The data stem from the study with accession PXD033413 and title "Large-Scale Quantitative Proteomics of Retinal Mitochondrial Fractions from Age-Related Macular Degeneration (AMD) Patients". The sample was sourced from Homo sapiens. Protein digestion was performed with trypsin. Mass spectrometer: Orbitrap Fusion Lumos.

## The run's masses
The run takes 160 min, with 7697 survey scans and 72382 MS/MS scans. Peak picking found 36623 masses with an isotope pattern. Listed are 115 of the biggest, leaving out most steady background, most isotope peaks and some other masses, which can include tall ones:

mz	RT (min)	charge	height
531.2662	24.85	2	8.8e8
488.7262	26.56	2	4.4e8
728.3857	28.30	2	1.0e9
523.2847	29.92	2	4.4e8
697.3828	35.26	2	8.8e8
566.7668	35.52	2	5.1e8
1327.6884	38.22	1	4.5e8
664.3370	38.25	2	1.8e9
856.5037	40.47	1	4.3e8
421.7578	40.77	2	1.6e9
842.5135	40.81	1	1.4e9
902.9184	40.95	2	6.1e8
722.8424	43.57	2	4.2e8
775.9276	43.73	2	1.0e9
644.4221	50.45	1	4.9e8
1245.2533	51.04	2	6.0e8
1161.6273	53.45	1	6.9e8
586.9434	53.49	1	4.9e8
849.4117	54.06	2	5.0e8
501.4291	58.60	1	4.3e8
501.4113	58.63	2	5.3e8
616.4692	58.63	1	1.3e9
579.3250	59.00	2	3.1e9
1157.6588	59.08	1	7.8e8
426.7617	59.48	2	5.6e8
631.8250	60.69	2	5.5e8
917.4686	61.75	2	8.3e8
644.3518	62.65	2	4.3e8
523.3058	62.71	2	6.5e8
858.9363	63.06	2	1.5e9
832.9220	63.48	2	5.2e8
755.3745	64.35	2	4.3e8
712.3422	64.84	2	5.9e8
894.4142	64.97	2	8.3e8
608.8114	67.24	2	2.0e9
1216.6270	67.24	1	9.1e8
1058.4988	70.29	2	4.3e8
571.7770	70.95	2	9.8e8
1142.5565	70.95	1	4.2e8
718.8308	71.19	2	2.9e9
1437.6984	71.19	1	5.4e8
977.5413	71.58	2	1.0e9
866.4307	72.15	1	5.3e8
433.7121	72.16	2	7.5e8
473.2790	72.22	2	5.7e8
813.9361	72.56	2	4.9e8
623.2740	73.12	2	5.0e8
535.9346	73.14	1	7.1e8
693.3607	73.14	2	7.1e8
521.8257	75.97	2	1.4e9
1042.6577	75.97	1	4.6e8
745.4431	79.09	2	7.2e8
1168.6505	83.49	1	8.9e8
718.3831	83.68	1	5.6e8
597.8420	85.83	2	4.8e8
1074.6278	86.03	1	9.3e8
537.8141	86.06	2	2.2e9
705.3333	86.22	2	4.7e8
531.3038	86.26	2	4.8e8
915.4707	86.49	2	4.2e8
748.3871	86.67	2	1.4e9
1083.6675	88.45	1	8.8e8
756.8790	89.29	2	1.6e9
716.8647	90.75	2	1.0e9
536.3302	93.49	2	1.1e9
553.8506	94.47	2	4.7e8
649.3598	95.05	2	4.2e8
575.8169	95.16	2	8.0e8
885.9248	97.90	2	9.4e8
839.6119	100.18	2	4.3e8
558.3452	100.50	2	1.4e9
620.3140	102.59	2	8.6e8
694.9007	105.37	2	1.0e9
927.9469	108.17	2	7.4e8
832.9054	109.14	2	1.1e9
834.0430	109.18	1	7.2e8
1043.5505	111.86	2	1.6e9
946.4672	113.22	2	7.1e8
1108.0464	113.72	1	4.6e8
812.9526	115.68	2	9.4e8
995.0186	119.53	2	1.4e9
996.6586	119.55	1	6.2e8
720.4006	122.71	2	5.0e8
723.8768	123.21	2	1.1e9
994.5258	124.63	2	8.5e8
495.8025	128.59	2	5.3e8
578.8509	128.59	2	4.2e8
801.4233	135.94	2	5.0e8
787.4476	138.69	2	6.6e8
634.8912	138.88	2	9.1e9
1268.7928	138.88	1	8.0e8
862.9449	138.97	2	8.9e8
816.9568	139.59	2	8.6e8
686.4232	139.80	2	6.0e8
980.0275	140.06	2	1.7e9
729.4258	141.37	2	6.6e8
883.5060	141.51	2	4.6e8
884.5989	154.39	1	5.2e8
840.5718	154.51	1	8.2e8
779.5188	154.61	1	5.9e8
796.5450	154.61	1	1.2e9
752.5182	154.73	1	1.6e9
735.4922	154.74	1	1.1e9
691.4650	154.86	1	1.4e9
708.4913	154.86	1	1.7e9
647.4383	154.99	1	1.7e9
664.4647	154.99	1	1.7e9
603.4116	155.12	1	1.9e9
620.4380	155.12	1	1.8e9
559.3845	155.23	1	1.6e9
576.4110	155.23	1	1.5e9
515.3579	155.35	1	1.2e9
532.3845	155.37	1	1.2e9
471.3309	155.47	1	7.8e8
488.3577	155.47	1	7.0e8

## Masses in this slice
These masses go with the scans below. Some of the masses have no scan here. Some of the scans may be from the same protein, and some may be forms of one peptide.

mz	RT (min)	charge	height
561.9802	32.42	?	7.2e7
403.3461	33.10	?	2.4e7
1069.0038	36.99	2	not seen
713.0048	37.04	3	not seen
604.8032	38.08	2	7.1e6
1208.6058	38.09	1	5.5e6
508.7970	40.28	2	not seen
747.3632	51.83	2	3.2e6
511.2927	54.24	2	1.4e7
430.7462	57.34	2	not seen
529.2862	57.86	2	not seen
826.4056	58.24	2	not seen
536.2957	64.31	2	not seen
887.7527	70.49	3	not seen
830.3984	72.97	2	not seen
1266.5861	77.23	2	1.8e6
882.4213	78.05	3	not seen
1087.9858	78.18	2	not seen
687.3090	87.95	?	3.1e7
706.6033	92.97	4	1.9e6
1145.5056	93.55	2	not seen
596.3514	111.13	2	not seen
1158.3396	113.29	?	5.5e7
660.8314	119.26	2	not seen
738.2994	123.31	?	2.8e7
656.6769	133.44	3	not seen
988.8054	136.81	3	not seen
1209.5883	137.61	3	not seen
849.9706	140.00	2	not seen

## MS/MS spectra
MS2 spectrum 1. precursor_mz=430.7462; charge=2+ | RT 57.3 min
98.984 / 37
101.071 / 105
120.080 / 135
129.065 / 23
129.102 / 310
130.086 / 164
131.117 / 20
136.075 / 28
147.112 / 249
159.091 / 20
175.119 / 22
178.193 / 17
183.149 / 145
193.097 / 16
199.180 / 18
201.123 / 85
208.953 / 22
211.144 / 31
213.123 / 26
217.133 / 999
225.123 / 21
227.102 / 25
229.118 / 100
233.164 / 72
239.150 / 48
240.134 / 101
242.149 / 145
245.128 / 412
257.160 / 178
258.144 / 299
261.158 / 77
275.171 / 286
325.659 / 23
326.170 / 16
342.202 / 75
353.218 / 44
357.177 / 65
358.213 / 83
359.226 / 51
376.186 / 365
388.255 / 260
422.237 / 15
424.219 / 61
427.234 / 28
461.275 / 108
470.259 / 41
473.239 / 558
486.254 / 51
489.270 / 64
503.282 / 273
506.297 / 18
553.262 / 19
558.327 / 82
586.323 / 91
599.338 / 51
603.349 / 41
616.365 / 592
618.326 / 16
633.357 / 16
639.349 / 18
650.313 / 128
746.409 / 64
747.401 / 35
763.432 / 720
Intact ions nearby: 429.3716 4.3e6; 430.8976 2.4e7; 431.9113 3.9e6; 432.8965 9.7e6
Shortlist: {"PFLDIQK": "99%"}
Protein: NADH dehydrogenase [ubiquinone] iron-sulfur protein 5 (NDUFS5, O43920)
Ion assignments: 147.112: y1; 275.171: y2; 388.255: y3; 503.282: y4; 616.365: y5; 763.432: y6; 245.128: b2; 358.213: b3; 473.239: b4; 586.323: b5; 129.102: y1-H2O; 130.086: y1-NH3; 257.160: y2-H2O; 258.144: y2-NH3; 486.254: y4-NH3; 599.338: y5-NH3; 746.409: y6-NH3; 217.133: a2; 558.327: a5; 422.237: prec-NH3++; 201.123: int LD-CO; 229.118: int LD; 233.164: int FL-CO; 242.149: int IQ; 261.158: int FL; 342.202: int LDI; 357.177: int DIQ; 376.186: int FLD; 470.259: int LDIQ; 489.270: int FLDI; 101.071: imm. Q; 120.080: imm. F

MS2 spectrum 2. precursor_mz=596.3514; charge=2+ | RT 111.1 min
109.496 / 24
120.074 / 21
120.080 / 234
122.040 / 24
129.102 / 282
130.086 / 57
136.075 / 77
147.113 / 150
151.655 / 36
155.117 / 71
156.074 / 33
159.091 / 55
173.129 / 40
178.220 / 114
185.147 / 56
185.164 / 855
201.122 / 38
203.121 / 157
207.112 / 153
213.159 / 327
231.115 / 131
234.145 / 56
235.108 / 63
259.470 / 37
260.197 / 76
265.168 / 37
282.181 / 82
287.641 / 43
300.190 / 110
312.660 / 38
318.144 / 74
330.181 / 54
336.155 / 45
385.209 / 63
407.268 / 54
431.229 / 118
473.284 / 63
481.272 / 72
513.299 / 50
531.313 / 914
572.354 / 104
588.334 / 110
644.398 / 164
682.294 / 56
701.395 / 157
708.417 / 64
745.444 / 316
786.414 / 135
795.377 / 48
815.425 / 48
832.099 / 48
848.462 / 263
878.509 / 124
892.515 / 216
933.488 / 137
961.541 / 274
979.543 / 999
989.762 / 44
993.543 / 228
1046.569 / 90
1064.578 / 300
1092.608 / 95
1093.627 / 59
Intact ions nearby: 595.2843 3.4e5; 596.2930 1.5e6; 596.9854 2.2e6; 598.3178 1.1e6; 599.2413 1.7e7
Shortlist: {"VLSFTIPSLSK": "90%"}
Ion assignments: 147.113: y1; 234.145: y2; 531.313: y5; 644.398: y6; 745.444: y7; 892.515: y8; 979.543: y9; 213.159: b2; 300.190: b3; 129.102: y1-H2O; 130.086: y1-NH3; 513.299: y5-H2O; 961.541: y9-H2O; 481.272: y9-H2O++; 282.181: b3-H2O; 185.164: a2; 173.129: int LS-CO; 201.122: int LS; 207.112: int SF-CO; 235.108: int SF; 318.144: int SFT-H2O; 336.155: int SFT; 385.209: int PSLS; 120.080: imm. F

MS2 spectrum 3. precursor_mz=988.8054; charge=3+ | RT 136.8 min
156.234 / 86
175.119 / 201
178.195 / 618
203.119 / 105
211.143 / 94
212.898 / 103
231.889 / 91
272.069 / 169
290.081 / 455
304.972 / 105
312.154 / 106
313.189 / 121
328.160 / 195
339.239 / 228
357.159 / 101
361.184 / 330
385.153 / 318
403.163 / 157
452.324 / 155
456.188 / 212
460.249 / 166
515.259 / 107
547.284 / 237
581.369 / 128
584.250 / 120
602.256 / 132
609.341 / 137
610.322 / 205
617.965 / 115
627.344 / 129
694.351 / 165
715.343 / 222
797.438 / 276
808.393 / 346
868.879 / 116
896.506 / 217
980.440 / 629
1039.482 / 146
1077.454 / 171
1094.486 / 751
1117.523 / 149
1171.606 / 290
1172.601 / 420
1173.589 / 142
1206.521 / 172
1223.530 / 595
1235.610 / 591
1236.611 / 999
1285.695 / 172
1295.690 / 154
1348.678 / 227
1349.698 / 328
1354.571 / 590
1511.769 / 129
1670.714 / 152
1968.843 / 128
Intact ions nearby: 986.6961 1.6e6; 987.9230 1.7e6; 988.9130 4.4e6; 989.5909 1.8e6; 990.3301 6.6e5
Shortlist: {"EC(+57.02)IAQLPLKLESEVMENGDNFSVGER": "99%"}
Protein: ATP-binding cassette sub-family C member 5 (ABCC5, O15440)
Ion assignments: 175.119: y1; 361.184: y3; 460.249: y4; 547.284: y5; 694.351: y6; 808.393: y7; 980.440: y9; 1094.486: y10; 1223.530: y11; 1354.571: y12; 290.081: b2; 403.163: b3; 602.256: b5; 715.343: b6; 1295.690: b11; 1511.769: b13; 1077.454: y10-NH3; 272.069: b2-H2O; 385.153: b3-H2O; 456.188: b4-H2O; 584.250: b5-H2O; 211.143: int LP; 313.189: int IAQ; 339.239: int PLK; 452.324: int LPLK; 581.369: int PLKLE

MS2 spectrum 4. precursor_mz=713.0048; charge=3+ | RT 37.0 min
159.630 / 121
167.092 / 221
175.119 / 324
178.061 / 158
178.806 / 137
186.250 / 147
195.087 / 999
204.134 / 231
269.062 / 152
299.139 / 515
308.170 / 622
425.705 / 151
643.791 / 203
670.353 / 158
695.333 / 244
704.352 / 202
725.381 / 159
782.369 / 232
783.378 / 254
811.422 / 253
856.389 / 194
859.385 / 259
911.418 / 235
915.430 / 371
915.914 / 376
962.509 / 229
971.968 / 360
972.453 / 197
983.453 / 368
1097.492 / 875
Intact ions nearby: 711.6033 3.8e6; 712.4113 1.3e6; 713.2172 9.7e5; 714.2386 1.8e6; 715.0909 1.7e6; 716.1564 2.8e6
Shortlist: {"GHLLLDSDERPSPEEEEGK": "90%"}
Protein: ATP-binding cassette sub-family C member 5 (ABCC5, O15440)
Ion assignments: 204.134: y2; 167.092: y3++; 643.791: y11++; 915.430: y16++; 971.968: y17++; 195.087: b2; 308.170: b3

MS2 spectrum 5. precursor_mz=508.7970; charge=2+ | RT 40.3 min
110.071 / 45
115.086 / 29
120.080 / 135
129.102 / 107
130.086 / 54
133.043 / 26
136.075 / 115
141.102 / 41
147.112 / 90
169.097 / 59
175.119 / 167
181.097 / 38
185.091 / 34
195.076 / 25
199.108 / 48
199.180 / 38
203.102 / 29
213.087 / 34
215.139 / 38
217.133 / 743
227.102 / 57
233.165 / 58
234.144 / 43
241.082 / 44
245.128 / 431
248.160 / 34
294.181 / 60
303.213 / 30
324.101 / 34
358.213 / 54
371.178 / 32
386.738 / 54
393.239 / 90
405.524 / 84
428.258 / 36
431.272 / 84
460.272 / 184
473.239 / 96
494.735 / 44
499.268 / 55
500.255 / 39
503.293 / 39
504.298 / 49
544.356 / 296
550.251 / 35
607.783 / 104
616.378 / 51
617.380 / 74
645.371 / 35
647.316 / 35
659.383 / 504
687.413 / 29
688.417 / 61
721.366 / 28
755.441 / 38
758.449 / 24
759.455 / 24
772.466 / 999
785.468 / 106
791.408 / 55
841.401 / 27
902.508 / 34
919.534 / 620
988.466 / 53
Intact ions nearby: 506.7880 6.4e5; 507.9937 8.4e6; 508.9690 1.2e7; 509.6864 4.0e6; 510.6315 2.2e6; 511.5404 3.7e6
Relative to scan 1, the neutral mass is about 156.10 Da heavier. Recurring here: scan 1's b2, b3 and b4. Shifted by that mass: scan 1's y1 to 303.213 (y2 here), y2 to 431.272 (y3 here), y3 to 544.356 (y4 here), y4 to 659.383 (y5 here), y5 to 772.466 (y6 here).
Shortlist: {"PFLDIQKR": "99%"}
Protein: NADH dehydrogenase [ubiquinone] iron-sulfur protein 5 (NDUFS5, O43920)
Ion assignments: 175.119: y1; 303.213: y2; 431.272: y3; 544.356: y4; 659.383: y5; 772.466: y6; 386.738: y6++; 919.534: y7; 460.272: y7++; 245.128: b2; 358.213: b3; 473.239: b4; 755.441: y6-NH3; 902.508: y7-NH3; 217.133: a2; 120.080: imm. F

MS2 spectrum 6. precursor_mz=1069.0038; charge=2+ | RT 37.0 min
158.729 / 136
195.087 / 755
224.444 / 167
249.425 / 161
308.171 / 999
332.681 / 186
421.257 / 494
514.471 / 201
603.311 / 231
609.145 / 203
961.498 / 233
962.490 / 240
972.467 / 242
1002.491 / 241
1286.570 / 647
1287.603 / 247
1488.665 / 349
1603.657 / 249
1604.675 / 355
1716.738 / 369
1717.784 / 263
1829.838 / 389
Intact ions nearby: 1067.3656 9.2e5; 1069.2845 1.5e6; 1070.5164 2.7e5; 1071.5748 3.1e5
Shortlist: {"GHLLLDSDERPSPEEEEGK": "90%"}
Protein: ATP-binding cassette sub-family C member 5 (ABCC5, O15440)
Ion assignments: 1286.570: y11; 1488.665: y13; 1603.657: y14; 1716.738: y15; 1829.838: y16; 195.087: b2; 308.171: b3; 421.257: b4

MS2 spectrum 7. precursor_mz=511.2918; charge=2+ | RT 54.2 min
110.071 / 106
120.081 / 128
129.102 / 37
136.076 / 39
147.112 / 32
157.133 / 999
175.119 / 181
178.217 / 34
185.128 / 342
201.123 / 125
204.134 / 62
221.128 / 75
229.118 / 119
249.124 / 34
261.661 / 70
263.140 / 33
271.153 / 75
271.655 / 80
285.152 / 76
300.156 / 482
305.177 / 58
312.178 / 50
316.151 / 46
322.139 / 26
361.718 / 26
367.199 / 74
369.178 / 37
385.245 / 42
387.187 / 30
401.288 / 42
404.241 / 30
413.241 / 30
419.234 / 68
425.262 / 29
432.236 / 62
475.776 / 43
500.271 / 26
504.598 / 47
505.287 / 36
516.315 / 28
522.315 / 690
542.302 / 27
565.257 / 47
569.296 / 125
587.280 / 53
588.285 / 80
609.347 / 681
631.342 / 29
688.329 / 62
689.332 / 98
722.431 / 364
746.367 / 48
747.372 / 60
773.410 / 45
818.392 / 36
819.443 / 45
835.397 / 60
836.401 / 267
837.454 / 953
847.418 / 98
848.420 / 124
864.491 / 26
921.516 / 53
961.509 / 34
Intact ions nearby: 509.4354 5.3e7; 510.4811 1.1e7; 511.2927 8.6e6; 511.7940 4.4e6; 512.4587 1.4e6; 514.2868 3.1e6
Shortlist: {"ALDLSPLHR": "99%"}
Protein: Receptor for retinol uptake STRA6 (STRA6, Q9BX79)
Ion assignments: 175.119: y1; 312.178: y2; 425.262: y3; 522.315: y4; 261.661: y4++; 609.347: y5; 305.177: y5++; 722.431: y6; 361.718: y6++; 837.454: y7; 419.234: y7++; 475.776: y8++; 185.128: b2; 300.156: b3; 413.241: b4; 500.271: b5; 505.287: y4-NH3; 819.443: y7-H2O; 157.133: a2; 385.245: a4; 201.123: int LS; 229.118: int LD; 316.151: int DLS; 110.071: imm. H

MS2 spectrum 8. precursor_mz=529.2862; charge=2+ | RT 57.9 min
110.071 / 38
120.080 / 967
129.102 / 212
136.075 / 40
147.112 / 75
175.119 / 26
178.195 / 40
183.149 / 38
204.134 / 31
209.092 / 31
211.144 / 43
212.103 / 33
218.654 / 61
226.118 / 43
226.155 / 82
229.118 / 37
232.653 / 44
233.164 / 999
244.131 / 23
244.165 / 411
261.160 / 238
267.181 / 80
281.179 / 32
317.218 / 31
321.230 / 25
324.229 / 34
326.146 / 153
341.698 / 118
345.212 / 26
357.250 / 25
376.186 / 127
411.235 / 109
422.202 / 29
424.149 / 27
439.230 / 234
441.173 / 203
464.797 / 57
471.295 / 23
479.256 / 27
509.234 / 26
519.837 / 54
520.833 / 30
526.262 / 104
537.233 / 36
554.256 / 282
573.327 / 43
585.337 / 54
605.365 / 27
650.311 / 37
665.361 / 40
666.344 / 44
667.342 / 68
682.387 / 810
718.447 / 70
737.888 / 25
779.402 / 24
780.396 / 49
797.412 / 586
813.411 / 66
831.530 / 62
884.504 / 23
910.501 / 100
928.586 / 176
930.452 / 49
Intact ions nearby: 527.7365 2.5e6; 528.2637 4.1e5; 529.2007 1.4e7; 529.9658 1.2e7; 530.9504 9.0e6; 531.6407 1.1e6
Shortlist: {"FLDPNNIPK": "99%"}
Protein: Dolichyl pyrophosphate Glc1Man9GlcNAc2 alpha-1,3-glucosyltransferase (ALG8, Q9BVK2)
Ion assignments: 147.112: y1; 244.165: y2; 357.250: y3; 471.295: y4; 585.337: y5; 682.387: y6; 341.698: y6++; 797.412: y7; 910.501: y8; 261.160: b2; 376.186: b3; 129.102: y1-H2O; 665.361: y6-NH3; 779.402: y7-H2O; 780.396: y7-NH3; 233.164: a2; 183.149: int IP-CO; 211.144: int IP; 212.103: int PN; 229.118: int LD; 326.146: int PNN; 439.230: int PNNI; 441.173: int DPNN; 120.080: imm. F
Probably co-isolated: KPLIIFTPK [z=2] - 226.155: b2; 345.212: y3; 605.365: y5; 718.447: y6; 831.530: y7; 928.586: y8

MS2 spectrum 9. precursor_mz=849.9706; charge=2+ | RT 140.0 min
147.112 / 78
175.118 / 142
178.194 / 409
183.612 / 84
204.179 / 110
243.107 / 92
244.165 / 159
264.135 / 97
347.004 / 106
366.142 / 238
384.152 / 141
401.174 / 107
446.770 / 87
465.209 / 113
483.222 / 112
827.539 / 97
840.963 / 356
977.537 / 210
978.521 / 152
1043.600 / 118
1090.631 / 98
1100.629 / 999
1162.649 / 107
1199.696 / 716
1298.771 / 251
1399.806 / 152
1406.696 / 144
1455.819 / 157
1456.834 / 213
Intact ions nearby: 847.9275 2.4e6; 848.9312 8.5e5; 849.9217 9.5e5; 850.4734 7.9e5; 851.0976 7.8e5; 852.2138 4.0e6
Shortlist: {"QNGTVVGTDIAELLLR": "99%"}
Protein: Protein transport protein Sec16A (SEC16A, O15027)
Ion assignments: 175.118: y1; 827.539: y7; 1043.600: y9; 1100.629: y10; 1199.696: y11; 1298.771: y12; 1399.806: y13; 1456.834: y14; 243.107: b2; 401.174: b4; 384.152: b4-NH3; 483.222: b5-NH3; 840.963: prec-H2O++

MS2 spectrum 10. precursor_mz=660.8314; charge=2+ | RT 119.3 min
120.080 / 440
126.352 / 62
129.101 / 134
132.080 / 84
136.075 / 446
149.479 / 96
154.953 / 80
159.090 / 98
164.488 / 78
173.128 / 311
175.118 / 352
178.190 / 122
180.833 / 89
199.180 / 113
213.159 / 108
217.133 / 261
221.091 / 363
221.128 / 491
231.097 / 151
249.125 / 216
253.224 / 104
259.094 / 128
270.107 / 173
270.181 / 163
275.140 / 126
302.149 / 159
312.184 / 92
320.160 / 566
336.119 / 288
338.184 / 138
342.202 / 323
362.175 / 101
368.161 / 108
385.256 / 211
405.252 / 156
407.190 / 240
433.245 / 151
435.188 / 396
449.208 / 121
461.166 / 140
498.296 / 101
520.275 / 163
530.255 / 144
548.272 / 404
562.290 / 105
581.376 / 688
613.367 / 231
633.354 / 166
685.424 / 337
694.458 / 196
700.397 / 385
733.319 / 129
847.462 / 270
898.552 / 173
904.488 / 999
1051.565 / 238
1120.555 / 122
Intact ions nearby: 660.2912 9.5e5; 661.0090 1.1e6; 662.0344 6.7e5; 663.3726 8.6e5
Shortlist: {"DGPFGFSPLIDR": "99%"}
Protein: Neuropilin and tolloid-like protein 2 (NETO2, Q8NC67)
Ion assignments: 175.118: y1; 613.367: y5; 700.397: y6; 847.462: y7; 904.488: y8; 1051.565: y9; 270.107: b3; 498.296: y4-H2O; 302.149: int GPF; 342.202: int LID; 120.080: imm. F
Probably co-isolated: EEYGFLPVPLR [z=2] - 259.094: b2; 385.256: y3; 581.376: y5; 694.458: y6; 898.552: y8

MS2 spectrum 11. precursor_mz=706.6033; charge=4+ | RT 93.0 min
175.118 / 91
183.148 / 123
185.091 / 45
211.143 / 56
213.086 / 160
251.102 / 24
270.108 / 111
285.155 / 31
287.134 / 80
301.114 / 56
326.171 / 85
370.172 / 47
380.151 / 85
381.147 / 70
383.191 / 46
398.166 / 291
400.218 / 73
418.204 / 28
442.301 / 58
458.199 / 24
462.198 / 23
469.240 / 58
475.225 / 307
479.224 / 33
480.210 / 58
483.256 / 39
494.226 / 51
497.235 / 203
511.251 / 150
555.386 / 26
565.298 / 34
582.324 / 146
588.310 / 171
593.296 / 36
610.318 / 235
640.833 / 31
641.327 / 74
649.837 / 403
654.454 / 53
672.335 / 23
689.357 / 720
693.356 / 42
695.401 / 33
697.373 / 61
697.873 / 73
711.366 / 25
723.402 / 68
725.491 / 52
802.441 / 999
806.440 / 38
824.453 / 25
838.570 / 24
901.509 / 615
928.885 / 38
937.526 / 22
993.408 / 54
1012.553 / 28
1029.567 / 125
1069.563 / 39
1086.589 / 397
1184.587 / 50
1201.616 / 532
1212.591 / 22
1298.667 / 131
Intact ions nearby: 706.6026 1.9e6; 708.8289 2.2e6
Shortlist: {"ATAASSSSLEKSYELPDGQVITIGNER": "90%"}
Protein: Actin, cytoplasmic 1 (ACTB, P60709) (or a close relative)
Ion assignments: 175.118: y1; 418.204: y3; 475.225: y4; 588.310: y5; 689.357: y6; 802.441: y7; 901.509: y8; 1029.567: y9; 1086.589: y10; 1201.616: y11; 1298.667: y12; 649.837: y12++; 287.134: y2-NH3; 458.199: y4-NH3; 672.335: y6-NH3; 1069.563: y10-NH3; 1184.587: y11-NH3; 640.833: y12-H2O++; 641.327: y12-NH3++; 697.373: y13-H2O++; 697.873: y13-NH3++; 183.148: int LP-CO; 185.091: int PD-CO; 211.143: int LP; 213.086: int PD; 251.102: int SY; 270.108: int PDG; 285.155: int GQV; 301.114: int DGQ; 326.171: int LPD; 383.191: int LPDG; 398.166: int PDGQ; 497.235: int PDGQV; 610.318: int PDGQVI

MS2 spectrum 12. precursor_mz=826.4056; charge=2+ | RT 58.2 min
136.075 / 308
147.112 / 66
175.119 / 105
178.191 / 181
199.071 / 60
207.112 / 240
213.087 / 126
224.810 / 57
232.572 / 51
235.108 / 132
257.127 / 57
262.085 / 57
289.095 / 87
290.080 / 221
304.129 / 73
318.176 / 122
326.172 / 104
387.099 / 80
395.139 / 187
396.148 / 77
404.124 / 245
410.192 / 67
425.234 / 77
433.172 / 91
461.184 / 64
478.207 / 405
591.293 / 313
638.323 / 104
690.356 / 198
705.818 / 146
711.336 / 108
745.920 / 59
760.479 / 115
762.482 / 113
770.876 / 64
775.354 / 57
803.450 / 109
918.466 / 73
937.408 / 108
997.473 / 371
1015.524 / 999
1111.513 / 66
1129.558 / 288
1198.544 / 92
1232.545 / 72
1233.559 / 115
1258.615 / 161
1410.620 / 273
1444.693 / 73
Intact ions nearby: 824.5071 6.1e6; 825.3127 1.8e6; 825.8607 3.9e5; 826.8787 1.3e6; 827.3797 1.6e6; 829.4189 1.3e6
Shortlist: {"KIPDSNPFDATAGYR": "90%"}
Protein: Rab11 family-interacting protein 2 (RAB11FIP2, Q7L804)
Ion assignments: 175.119: y1; 638.323: y6; 997.473: y9; 1111.513: y10; 1198.544: y11; 1410.620: y13; 705.818: y13++; 136.075: imm. Y

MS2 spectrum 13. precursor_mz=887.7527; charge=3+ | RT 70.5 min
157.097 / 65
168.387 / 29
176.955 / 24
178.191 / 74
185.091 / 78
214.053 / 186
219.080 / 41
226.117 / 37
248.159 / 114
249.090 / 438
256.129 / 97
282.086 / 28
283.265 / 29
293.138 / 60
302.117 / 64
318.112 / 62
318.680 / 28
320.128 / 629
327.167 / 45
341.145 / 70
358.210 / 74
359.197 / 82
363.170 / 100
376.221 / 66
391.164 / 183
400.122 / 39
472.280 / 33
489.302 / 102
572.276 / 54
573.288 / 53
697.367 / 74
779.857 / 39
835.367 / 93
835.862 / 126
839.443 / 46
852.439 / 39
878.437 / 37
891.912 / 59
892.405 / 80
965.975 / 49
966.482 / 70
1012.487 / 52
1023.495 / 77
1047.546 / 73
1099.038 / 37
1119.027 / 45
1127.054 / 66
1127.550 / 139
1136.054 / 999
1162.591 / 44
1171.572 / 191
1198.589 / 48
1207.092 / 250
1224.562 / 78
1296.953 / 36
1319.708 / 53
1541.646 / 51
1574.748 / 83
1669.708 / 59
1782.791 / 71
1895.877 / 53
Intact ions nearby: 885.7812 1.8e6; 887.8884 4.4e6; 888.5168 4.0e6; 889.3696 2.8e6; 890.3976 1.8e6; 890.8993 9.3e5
Shortlist: {"TM(+15.99)AAPQDSLRPGEEDEGMQLLQTK": "90%"}
Protein: Receptor for retinol uptake STRA6 (STRA6, Q9BX79)
Ion assignments: 248.159: y2; 376.221: y3; 489.302: y4; 1047.546: y9; 1162.591: y10; 1574.748: y14; 965.975: y17++; 1023.495: y18++; 1136.054: y20++; 1171.572: y21++; 1207.092: y22++; 249.090: b2; 320.128: b3; 391.164: b4; 358.210: y3-H2O; 359.197: y3-NH3; 472.280: y4-NH3; 573.288: y10-NH3++; 1127.054: y20-H2O++; 1127.550: y20-NH3++; 1198.589: y22-NH3++; 185.091: b2-CH4SO; 256.129: b3-CH4SO; 302.117: b3-H2O; 327.167: b4-CH4SO; 1224.562: b12-NH3; 1782.791: b17-H2O; 363.170: a4; 219.080: int M(+15.99)A; 226.117: int PQ; 318.112: int EGM; 341.145: int PQD; 697.367: int PQDSLR; 966.482: y17++ iso1

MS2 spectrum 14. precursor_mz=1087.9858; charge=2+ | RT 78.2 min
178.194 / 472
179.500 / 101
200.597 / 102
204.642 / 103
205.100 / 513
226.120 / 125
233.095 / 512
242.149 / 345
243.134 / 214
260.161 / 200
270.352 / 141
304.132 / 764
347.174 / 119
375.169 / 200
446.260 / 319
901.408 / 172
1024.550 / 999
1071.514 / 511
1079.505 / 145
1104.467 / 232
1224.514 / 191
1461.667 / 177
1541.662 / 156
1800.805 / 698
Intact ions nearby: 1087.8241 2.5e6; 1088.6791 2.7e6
Shortlist: {"TMAAPQDSLRPGEEDEGMQL": "90%"}
Protein: Receptor for retinol uptake STRA6 (STRA6, Q9BX79)
Ion assignments: 260.161: y2; 1800.805: y16; 233.095: b2; 304.132: b3; 375.169: b4; 1071.514: b10; 242.149: y2-H2O; 243.134: y2-NH3; 205.100: a2; 347.174: a4; 226.120: int PQ

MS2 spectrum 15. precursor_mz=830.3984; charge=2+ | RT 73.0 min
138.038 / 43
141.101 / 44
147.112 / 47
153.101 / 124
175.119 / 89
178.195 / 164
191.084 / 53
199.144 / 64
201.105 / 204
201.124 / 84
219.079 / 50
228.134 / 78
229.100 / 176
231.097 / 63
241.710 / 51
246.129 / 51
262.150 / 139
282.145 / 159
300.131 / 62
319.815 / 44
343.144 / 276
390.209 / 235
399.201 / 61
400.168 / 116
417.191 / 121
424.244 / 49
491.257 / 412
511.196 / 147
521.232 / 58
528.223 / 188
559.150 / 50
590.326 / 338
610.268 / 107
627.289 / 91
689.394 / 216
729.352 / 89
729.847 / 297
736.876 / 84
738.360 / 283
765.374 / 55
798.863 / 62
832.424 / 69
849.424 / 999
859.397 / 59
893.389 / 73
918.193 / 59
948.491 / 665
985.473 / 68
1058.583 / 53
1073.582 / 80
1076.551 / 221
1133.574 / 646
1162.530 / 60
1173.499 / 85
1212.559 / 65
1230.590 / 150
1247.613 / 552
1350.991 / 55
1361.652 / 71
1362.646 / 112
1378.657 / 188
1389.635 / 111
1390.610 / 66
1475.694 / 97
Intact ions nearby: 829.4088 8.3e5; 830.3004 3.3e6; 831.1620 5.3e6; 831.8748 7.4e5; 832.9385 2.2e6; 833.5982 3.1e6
Shortlist: {"(+42.01)-AAPMNGQVC(+57.02)VVTGASR": "99%"}
Protein: Dehydrogenase/reductase SDR family member 1 (DHRS1, Q96LJ7)
Ion assignments: 175.119: y1; 262.150: y2; 390.209: y4; 491.257: y5; 590.326: y6; 689.394: y7; 849.424: y8; 948.491: y9; 1076.551: y10; 1133.574: y11; 1247.613: y12; 1378.657: y13; 738.360: y14++; 282.145: b3; 1230.590: y12-NH3; 729.352: y14-H2O++; 729.847: y14-NH3++; 199.144: int VV; 201.105: int PM-CO; 201.124: int VT; 228.134: int QV; 229.100: int PM; 300.131: int NGQ; 343.144: int PMN; 399.201: int NGQV; 400.168: int PMNG; 528.223: int PMNGQ; 627.289: int PMNGQV

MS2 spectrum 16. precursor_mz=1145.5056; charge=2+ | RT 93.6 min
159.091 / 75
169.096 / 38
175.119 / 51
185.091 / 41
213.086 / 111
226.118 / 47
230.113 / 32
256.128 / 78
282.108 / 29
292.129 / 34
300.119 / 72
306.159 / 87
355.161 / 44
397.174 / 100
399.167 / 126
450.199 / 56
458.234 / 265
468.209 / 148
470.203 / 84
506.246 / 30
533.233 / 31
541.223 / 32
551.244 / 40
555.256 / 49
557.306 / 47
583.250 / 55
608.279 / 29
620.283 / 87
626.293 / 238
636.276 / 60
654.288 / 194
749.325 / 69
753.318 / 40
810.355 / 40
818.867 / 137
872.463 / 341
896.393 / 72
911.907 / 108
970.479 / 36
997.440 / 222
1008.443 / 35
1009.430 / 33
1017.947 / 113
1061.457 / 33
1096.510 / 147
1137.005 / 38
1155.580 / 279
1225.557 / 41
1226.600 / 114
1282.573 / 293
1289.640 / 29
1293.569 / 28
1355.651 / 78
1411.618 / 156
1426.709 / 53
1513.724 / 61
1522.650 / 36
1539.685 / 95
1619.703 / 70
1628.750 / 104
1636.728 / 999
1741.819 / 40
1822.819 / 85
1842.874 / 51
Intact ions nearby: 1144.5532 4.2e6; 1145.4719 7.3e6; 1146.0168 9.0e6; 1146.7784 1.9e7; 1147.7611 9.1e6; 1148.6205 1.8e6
Shortlist: {"APSPDWPQEGEVTFENAEMR": "99%"}
Protein: ATP-binding cassette sub-family C member 5 (ABCC5, O15440)
Ion assignments: 175.119: y1; 306.159: y2; 620.283: y5; 749.325: y6; 896.393: y7; 997.440: y8; 1096.510: y9; 1225.557: y10; 1282.573: y11; 1411.618: y12; 1539.685: y13; 1636.728: y14; 818.867: y14++; 1822.819: y15; 911.907: y15++; 1017.947: y17++; 1061.457: y18++; 169.096: b2; 256.128: b3; 468.209: b5; 654.288: b6; 1008.443: b9; 1293.569: b12; 1522.650: y13-NH3; 1619.703: y14-NH3; 810.355: y14-NH3++; 1009.430: y17-NH3++; 450.199: b5-H2O; 636.276: b6-H2O; 626.293: a6; 1137.005: prec-NH3++; 185.091: int PS; 213.086: int PD; 226.118: int PQ; 282.108: int SPD-H2O; 300.119: int SPD; 355.161: int PQE; 397.174: int PSPD; 399.167: int PDW; 541.223: int PQEGE; 583.250: int PSPDW; 753.318: int PDWPQE; 159.091: imm. W

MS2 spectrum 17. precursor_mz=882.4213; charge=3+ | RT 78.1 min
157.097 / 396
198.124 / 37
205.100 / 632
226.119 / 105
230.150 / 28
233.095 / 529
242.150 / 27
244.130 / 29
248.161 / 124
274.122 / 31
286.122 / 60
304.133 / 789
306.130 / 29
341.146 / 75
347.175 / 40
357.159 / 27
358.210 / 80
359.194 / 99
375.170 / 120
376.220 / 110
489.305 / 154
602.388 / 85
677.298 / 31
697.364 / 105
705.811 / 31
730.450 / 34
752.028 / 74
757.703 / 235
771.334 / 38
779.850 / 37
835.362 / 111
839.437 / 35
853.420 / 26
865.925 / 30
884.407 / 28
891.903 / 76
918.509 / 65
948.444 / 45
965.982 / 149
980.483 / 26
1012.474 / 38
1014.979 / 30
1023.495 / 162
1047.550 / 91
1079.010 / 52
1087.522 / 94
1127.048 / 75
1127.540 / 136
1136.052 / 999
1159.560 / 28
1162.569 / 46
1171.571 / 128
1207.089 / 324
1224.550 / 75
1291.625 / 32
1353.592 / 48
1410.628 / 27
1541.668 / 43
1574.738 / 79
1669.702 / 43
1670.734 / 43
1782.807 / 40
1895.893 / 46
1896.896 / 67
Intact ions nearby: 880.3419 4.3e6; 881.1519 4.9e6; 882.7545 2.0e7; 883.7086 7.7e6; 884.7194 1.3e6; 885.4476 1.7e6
Relative to scan 13, the neutral mass is about 15.99 Da lighter. The peaks in common include that scan's y9, y10, y14, y17++, y18++, y20++, y21++ and y22++. Moved by the same mass: scan 13's b2 to 233.095, b3 to 304.133, b4 to 375.170.
Shortlist: {"TMAAPQDSLRPGEEDEGMQLLQTK": "99%"}
Protein: Receptor for retinol uptake STRA6 (STRA6, Q9BX79)
Ion assignments: 248.161: y2; 376.220: y3; 489.305: y4; 602.388: y5; 730.450: y6; 918.509: y8; 1047.550: y9; 1162.569: y10; 1291.625: y11; 1574.738: y14; 865.925: y15++; 965.982: y17++; 1023.495: y18++; 1087.522: y19++; 1136.052: y20++; 1171.571: y21++; 1207.089: y22++; 233.095: b2; 304.133: b3; 375.170: b4; 230.150: y2-H2O; 358.210: y3-H2O; 359.194: y3-NH3; 1014.979: y18-NH3++; 1079.010: y19-NH3++; 1127.048: y20-H2O++; 1127.540: y20-NH3++; 286.122: b3-H2O; 357.159: b4-H2O; 205.100: a2; 347.175: a4; 198.124: int PQ-CO; 226.119: int PQ; 242.150: int QL; 274.122: int MAA; 341.146: int PQD; 697.364: int PQDSLR

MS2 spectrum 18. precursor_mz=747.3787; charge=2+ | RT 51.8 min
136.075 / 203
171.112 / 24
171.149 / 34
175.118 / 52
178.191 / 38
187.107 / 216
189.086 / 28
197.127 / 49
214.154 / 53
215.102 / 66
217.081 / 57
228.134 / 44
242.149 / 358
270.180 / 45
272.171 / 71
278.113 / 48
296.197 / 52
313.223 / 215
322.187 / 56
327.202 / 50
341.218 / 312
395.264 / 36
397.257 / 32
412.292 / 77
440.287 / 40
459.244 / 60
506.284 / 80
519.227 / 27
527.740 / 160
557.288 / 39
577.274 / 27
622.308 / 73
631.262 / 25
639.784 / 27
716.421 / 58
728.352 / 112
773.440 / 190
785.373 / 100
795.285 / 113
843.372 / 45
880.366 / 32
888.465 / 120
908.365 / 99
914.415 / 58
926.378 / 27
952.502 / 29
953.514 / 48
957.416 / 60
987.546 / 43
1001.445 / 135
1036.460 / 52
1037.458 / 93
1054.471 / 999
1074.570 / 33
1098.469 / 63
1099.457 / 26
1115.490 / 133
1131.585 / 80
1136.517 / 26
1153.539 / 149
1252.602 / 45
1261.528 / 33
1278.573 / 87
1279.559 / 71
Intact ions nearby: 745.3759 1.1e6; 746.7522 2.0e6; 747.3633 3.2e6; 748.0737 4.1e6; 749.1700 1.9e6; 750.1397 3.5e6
Shortlist: no reliable match
Several fragments fit a peptide of similar m/z: SEFGSVDGPLPHPR [z=2] - 175.118: y1; 217.081: b2; 272.171: y2; 506.284: y4; 716.421: y6; 773.440: y7; 888.465: y8; 1074.570: y10; 1131.585: y11

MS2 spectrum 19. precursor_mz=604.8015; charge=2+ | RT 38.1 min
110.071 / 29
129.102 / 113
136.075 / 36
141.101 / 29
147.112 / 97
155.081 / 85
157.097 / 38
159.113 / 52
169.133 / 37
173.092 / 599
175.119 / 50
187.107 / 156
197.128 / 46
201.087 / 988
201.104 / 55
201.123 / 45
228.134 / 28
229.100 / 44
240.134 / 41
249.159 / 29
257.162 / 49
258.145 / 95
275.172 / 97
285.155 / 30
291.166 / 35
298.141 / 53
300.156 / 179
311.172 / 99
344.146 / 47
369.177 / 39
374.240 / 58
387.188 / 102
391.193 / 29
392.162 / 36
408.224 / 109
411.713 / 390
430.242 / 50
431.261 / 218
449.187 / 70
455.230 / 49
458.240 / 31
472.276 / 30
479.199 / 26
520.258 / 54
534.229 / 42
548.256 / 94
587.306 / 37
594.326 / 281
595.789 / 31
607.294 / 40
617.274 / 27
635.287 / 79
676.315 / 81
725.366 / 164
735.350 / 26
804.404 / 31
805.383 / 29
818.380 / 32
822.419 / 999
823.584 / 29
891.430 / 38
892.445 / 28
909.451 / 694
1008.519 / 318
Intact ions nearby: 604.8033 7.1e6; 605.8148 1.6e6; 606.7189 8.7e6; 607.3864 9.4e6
Shortlist: {"AEVSPMYGVQK": "99%"}
Protein: Growth hormone-inducible transmembrane protein (GHITM, Q9H3K2)
Ion assignments: 147.112: y1; 275.172: y2; 374.240: y3; 431.261: y4; 594.326: y5; 725.366: y6; 822.419: y7; 411.713: y7++; 909.451: y8; 455.230: y8++; 1008.519: y9; 201.087: b2; 300.156: b3; 387.188: b4; 129.102: y1-H2O; 257.162: y2-H2O; 258.145: y2-NH3; 369.177: b4-H2O; 173.092: a2; 157.097: int GV; 159.113: int VS-CO; 187.107: int VS; 201.104: int PM-CO; 228.134: int VQ; 229.100: int PM; 285.155: int GVQ; 392.162: int PMY; 449.187: int PMYG; 479.199: int SPMY; 548.256: int PMYGV; 676.315: int PMYGVQ; 136.075: imm. Y

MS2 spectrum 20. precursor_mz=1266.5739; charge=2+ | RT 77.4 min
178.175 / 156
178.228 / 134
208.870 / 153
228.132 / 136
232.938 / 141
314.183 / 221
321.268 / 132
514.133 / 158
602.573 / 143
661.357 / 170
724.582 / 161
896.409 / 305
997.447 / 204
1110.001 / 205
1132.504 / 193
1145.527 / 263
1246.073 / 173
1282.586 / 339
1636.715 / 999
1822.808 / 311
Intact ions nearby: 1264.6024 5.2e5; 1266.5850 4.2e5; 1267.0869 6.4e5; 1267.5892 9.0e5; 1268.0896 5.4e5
Relative to scan 16, the neutral mass is about 242.14 Da heavier. Shared peaks include scan 16's y8, y11, y14 and y15. Shifted by that mass: scan 16's b6 to 896.409 (b8 here).
Shortlist: {"NKAPSPDWPQEGEVTFENAEMR": "90%"}
Protein: ATP-binding cassette sub-family C member 5 (ABCC5, O15440)
Ion assignments: 997.447: y8; 1282.586: y11; 1636.715: y14; 1822.808: y15; 1110.001: y19++; 1145.527: y20++; 314.183: b3; 896.409: b8

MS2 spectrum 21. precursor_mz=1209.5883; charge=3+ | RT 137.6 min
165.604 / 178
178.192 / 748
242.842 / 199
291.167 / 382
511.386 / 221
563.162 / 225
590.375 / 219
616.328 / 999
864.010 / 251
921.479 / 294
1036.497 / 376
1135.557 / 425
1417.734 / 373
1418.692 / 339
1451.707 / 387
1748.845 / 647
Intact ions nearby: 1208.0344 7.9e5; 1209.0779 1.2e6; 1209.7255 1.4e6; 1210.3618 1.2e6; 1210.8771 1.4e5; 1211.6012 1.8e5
Shortlist: {"ILSLAC(+57.02)SPNGASFVC(+57.02)SAAAPSLTSQVDFSAPDIGSK isolated at M+1": "55%", "another sequence or form": "45%"}
Protein: WD repeat-containing protein 91 (WDR91, A4D1P6), if the peptide is right
Ion assignments: 291.167: y3; 616.328: y6; 921.479: y9; 1036.497: y10; 1135.557: y11; 1451.707: y14; 1748.845: y17; 1417.734: b14

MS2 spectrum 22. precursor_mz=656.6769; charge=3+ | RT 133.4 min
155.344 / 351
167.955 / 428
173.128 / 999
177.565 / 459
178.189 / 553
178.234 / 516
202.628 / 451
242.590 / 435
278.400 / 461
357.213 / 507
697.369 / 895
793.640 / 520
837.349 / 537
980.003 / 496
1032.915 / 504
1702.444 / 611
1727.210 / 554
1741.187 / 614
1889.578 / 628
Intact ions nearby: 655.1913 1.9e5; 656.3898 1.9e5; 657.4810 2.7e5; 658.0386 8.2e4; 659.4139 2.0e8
Shortlist: no confident match

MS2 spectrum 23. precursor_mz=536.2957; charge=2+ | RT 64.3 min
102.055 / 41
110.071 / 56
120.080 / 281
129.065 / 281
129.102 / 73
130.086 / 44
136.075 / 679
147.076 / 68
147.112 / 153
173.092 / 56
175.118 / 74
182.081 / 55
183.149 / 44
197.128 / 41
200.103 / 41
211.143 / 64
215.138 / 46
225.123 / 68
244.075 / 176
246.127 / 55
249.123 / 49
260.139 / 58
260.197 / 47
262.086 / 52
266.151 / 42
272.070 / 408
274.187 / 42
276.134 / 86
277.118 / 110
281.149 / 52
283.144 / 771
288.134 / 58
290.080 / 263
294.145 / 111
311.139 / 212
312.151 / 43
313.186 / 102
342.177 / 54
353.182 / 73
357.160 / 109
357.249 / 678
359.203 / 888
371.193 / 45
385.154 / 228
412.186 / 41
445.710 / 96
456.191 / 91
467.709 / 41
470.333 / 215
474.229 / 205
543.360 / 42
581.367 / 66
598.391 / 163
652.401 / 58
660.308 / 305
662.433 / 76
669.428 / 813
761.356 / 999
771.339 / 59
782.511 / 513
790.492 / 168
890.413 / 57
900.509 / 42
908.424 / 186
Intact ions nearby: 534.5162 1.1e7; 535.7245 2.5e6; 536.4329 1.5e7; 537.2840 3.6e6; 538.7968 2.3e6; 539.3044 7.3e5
Shortlist: {"EC(+57.02)IAQLPLK": "99%"}
Protein: ATP-binding cassette sub-family C member 5 (ABCC5, O15440)
Ion assignments: 147.112: y1; 260.197: y2; 357.249: y3; 470.333: y4; 598.391: y5; 669.428: y6; 782.511: y7; 290.080: b2; 129.102: y1-H2O; 130.086: y1-NH3; 581.367: y5-NH3; 652.401: y6-NH3; 272.070: b2-H2O; 385.154: b3-H2O; 456.191: b4-H2O; 102.055: a1; 262.086: a2; 313.186: int IAQ
Probably co-isolated: YFTWDPSR [z=2] - 175.118: y1; 311.139: b2; 359.203: y3; 412.186: b3; 474.229: y4; 660.308: y5; 761.356: y6; 908.424: y7

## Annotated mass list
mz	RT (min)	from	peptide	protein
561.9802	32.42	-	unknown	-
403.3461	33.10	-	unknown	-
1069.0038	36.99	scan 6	GHLLLDSDERPSPEEEEGK	ABCC5
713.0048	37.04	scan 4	GHLLLDSDERPSPEEEEGK	ABCC5
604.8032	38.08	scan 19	AEVSPMYGVQK	GHITM
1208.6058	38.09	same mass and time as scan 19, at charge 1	AEVSPMYGVQK	GHITM
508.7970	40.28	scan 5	PFLDIQKR	NDUFS5
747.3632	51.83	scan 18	unknown	-
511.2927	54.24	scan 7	ALDLSPLHR	STRA6
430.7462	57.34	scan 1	PFLDIQK	NDUFS5
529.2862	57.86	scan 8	FLDPNNIPK	ALG8
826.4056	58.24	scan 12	KIPDSNPFDATAGYR	RAB11FIP2
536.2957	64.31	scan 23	EC(+57.02)IAQLPLK	ABCC5
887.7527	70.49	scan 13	TM(+15.99)AAPQDSLRPGEEDEGMQLLQTK	STRA6
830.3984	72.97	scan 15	(+42.01)-AAPMNGQVC(+57.02)VVTGASR	DHRS1
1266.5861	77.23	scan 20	NKAPSPDWPQEGEVTFENAEMR	ABCC5
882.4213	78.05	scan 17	TMAAPQDSLRPGEEDEGMQLLQTK	STRA6
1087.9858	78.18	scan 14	TMAAPQDSLRPGEEDEGMQL	STRA6
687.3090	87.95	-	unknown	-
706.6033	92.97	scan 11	ATAASSSSLEKSYELPDGQVITIGNER	ACTB (or a close relative)
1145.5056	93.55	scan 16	APSPDWPQEGEVTFENAEMR	ABCC5
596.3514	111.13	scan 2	VLSFTIPSLSK	-
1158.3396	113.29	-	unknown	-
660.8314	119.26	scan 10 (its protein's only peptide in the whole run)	DGPFGFSPLIDR	NETO2 (rests on one peptide)
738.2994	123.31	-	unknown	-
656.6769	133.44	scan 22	unknown	-
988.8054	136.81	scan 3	EC(+57.02)IAQLPLKLESEVMENGDNFSVGER	ABCC5
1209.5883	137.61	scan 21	ILSLAC(+57.02)SPNGASFVC(+57.02)SAAAPSLTSQVDFSAPDIGSK isolated at M+1 (uncertain)	WDR91, if the peptide is right
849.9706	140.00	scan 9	QNGTVVGTDIAELLLR	SEC16A

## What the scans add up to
- Scans 1 and 5: 2 peptides of NADH dehydrogenase [ubiquinone] iron-sulfur protein 5 (NDUFS5, O43920). These scans cover residues 2-9 of its 106 residues.
- Scans 3, 4, 6, 16, 20 and 23: 5 peptides of ATP-binding cassette sub-family C member 5 (ABCC5, O15440). These scans cover residues 547-565, 1180-1201 and 1310-1335 of its 1437 residues.
- Scans 7, 13, 14 and 17: 3 peptides of Receptor for retinol uptake STRA6 (STRA6, Q9BX79). These scans cover residues 400-408 and 598-621 of its 667 residues.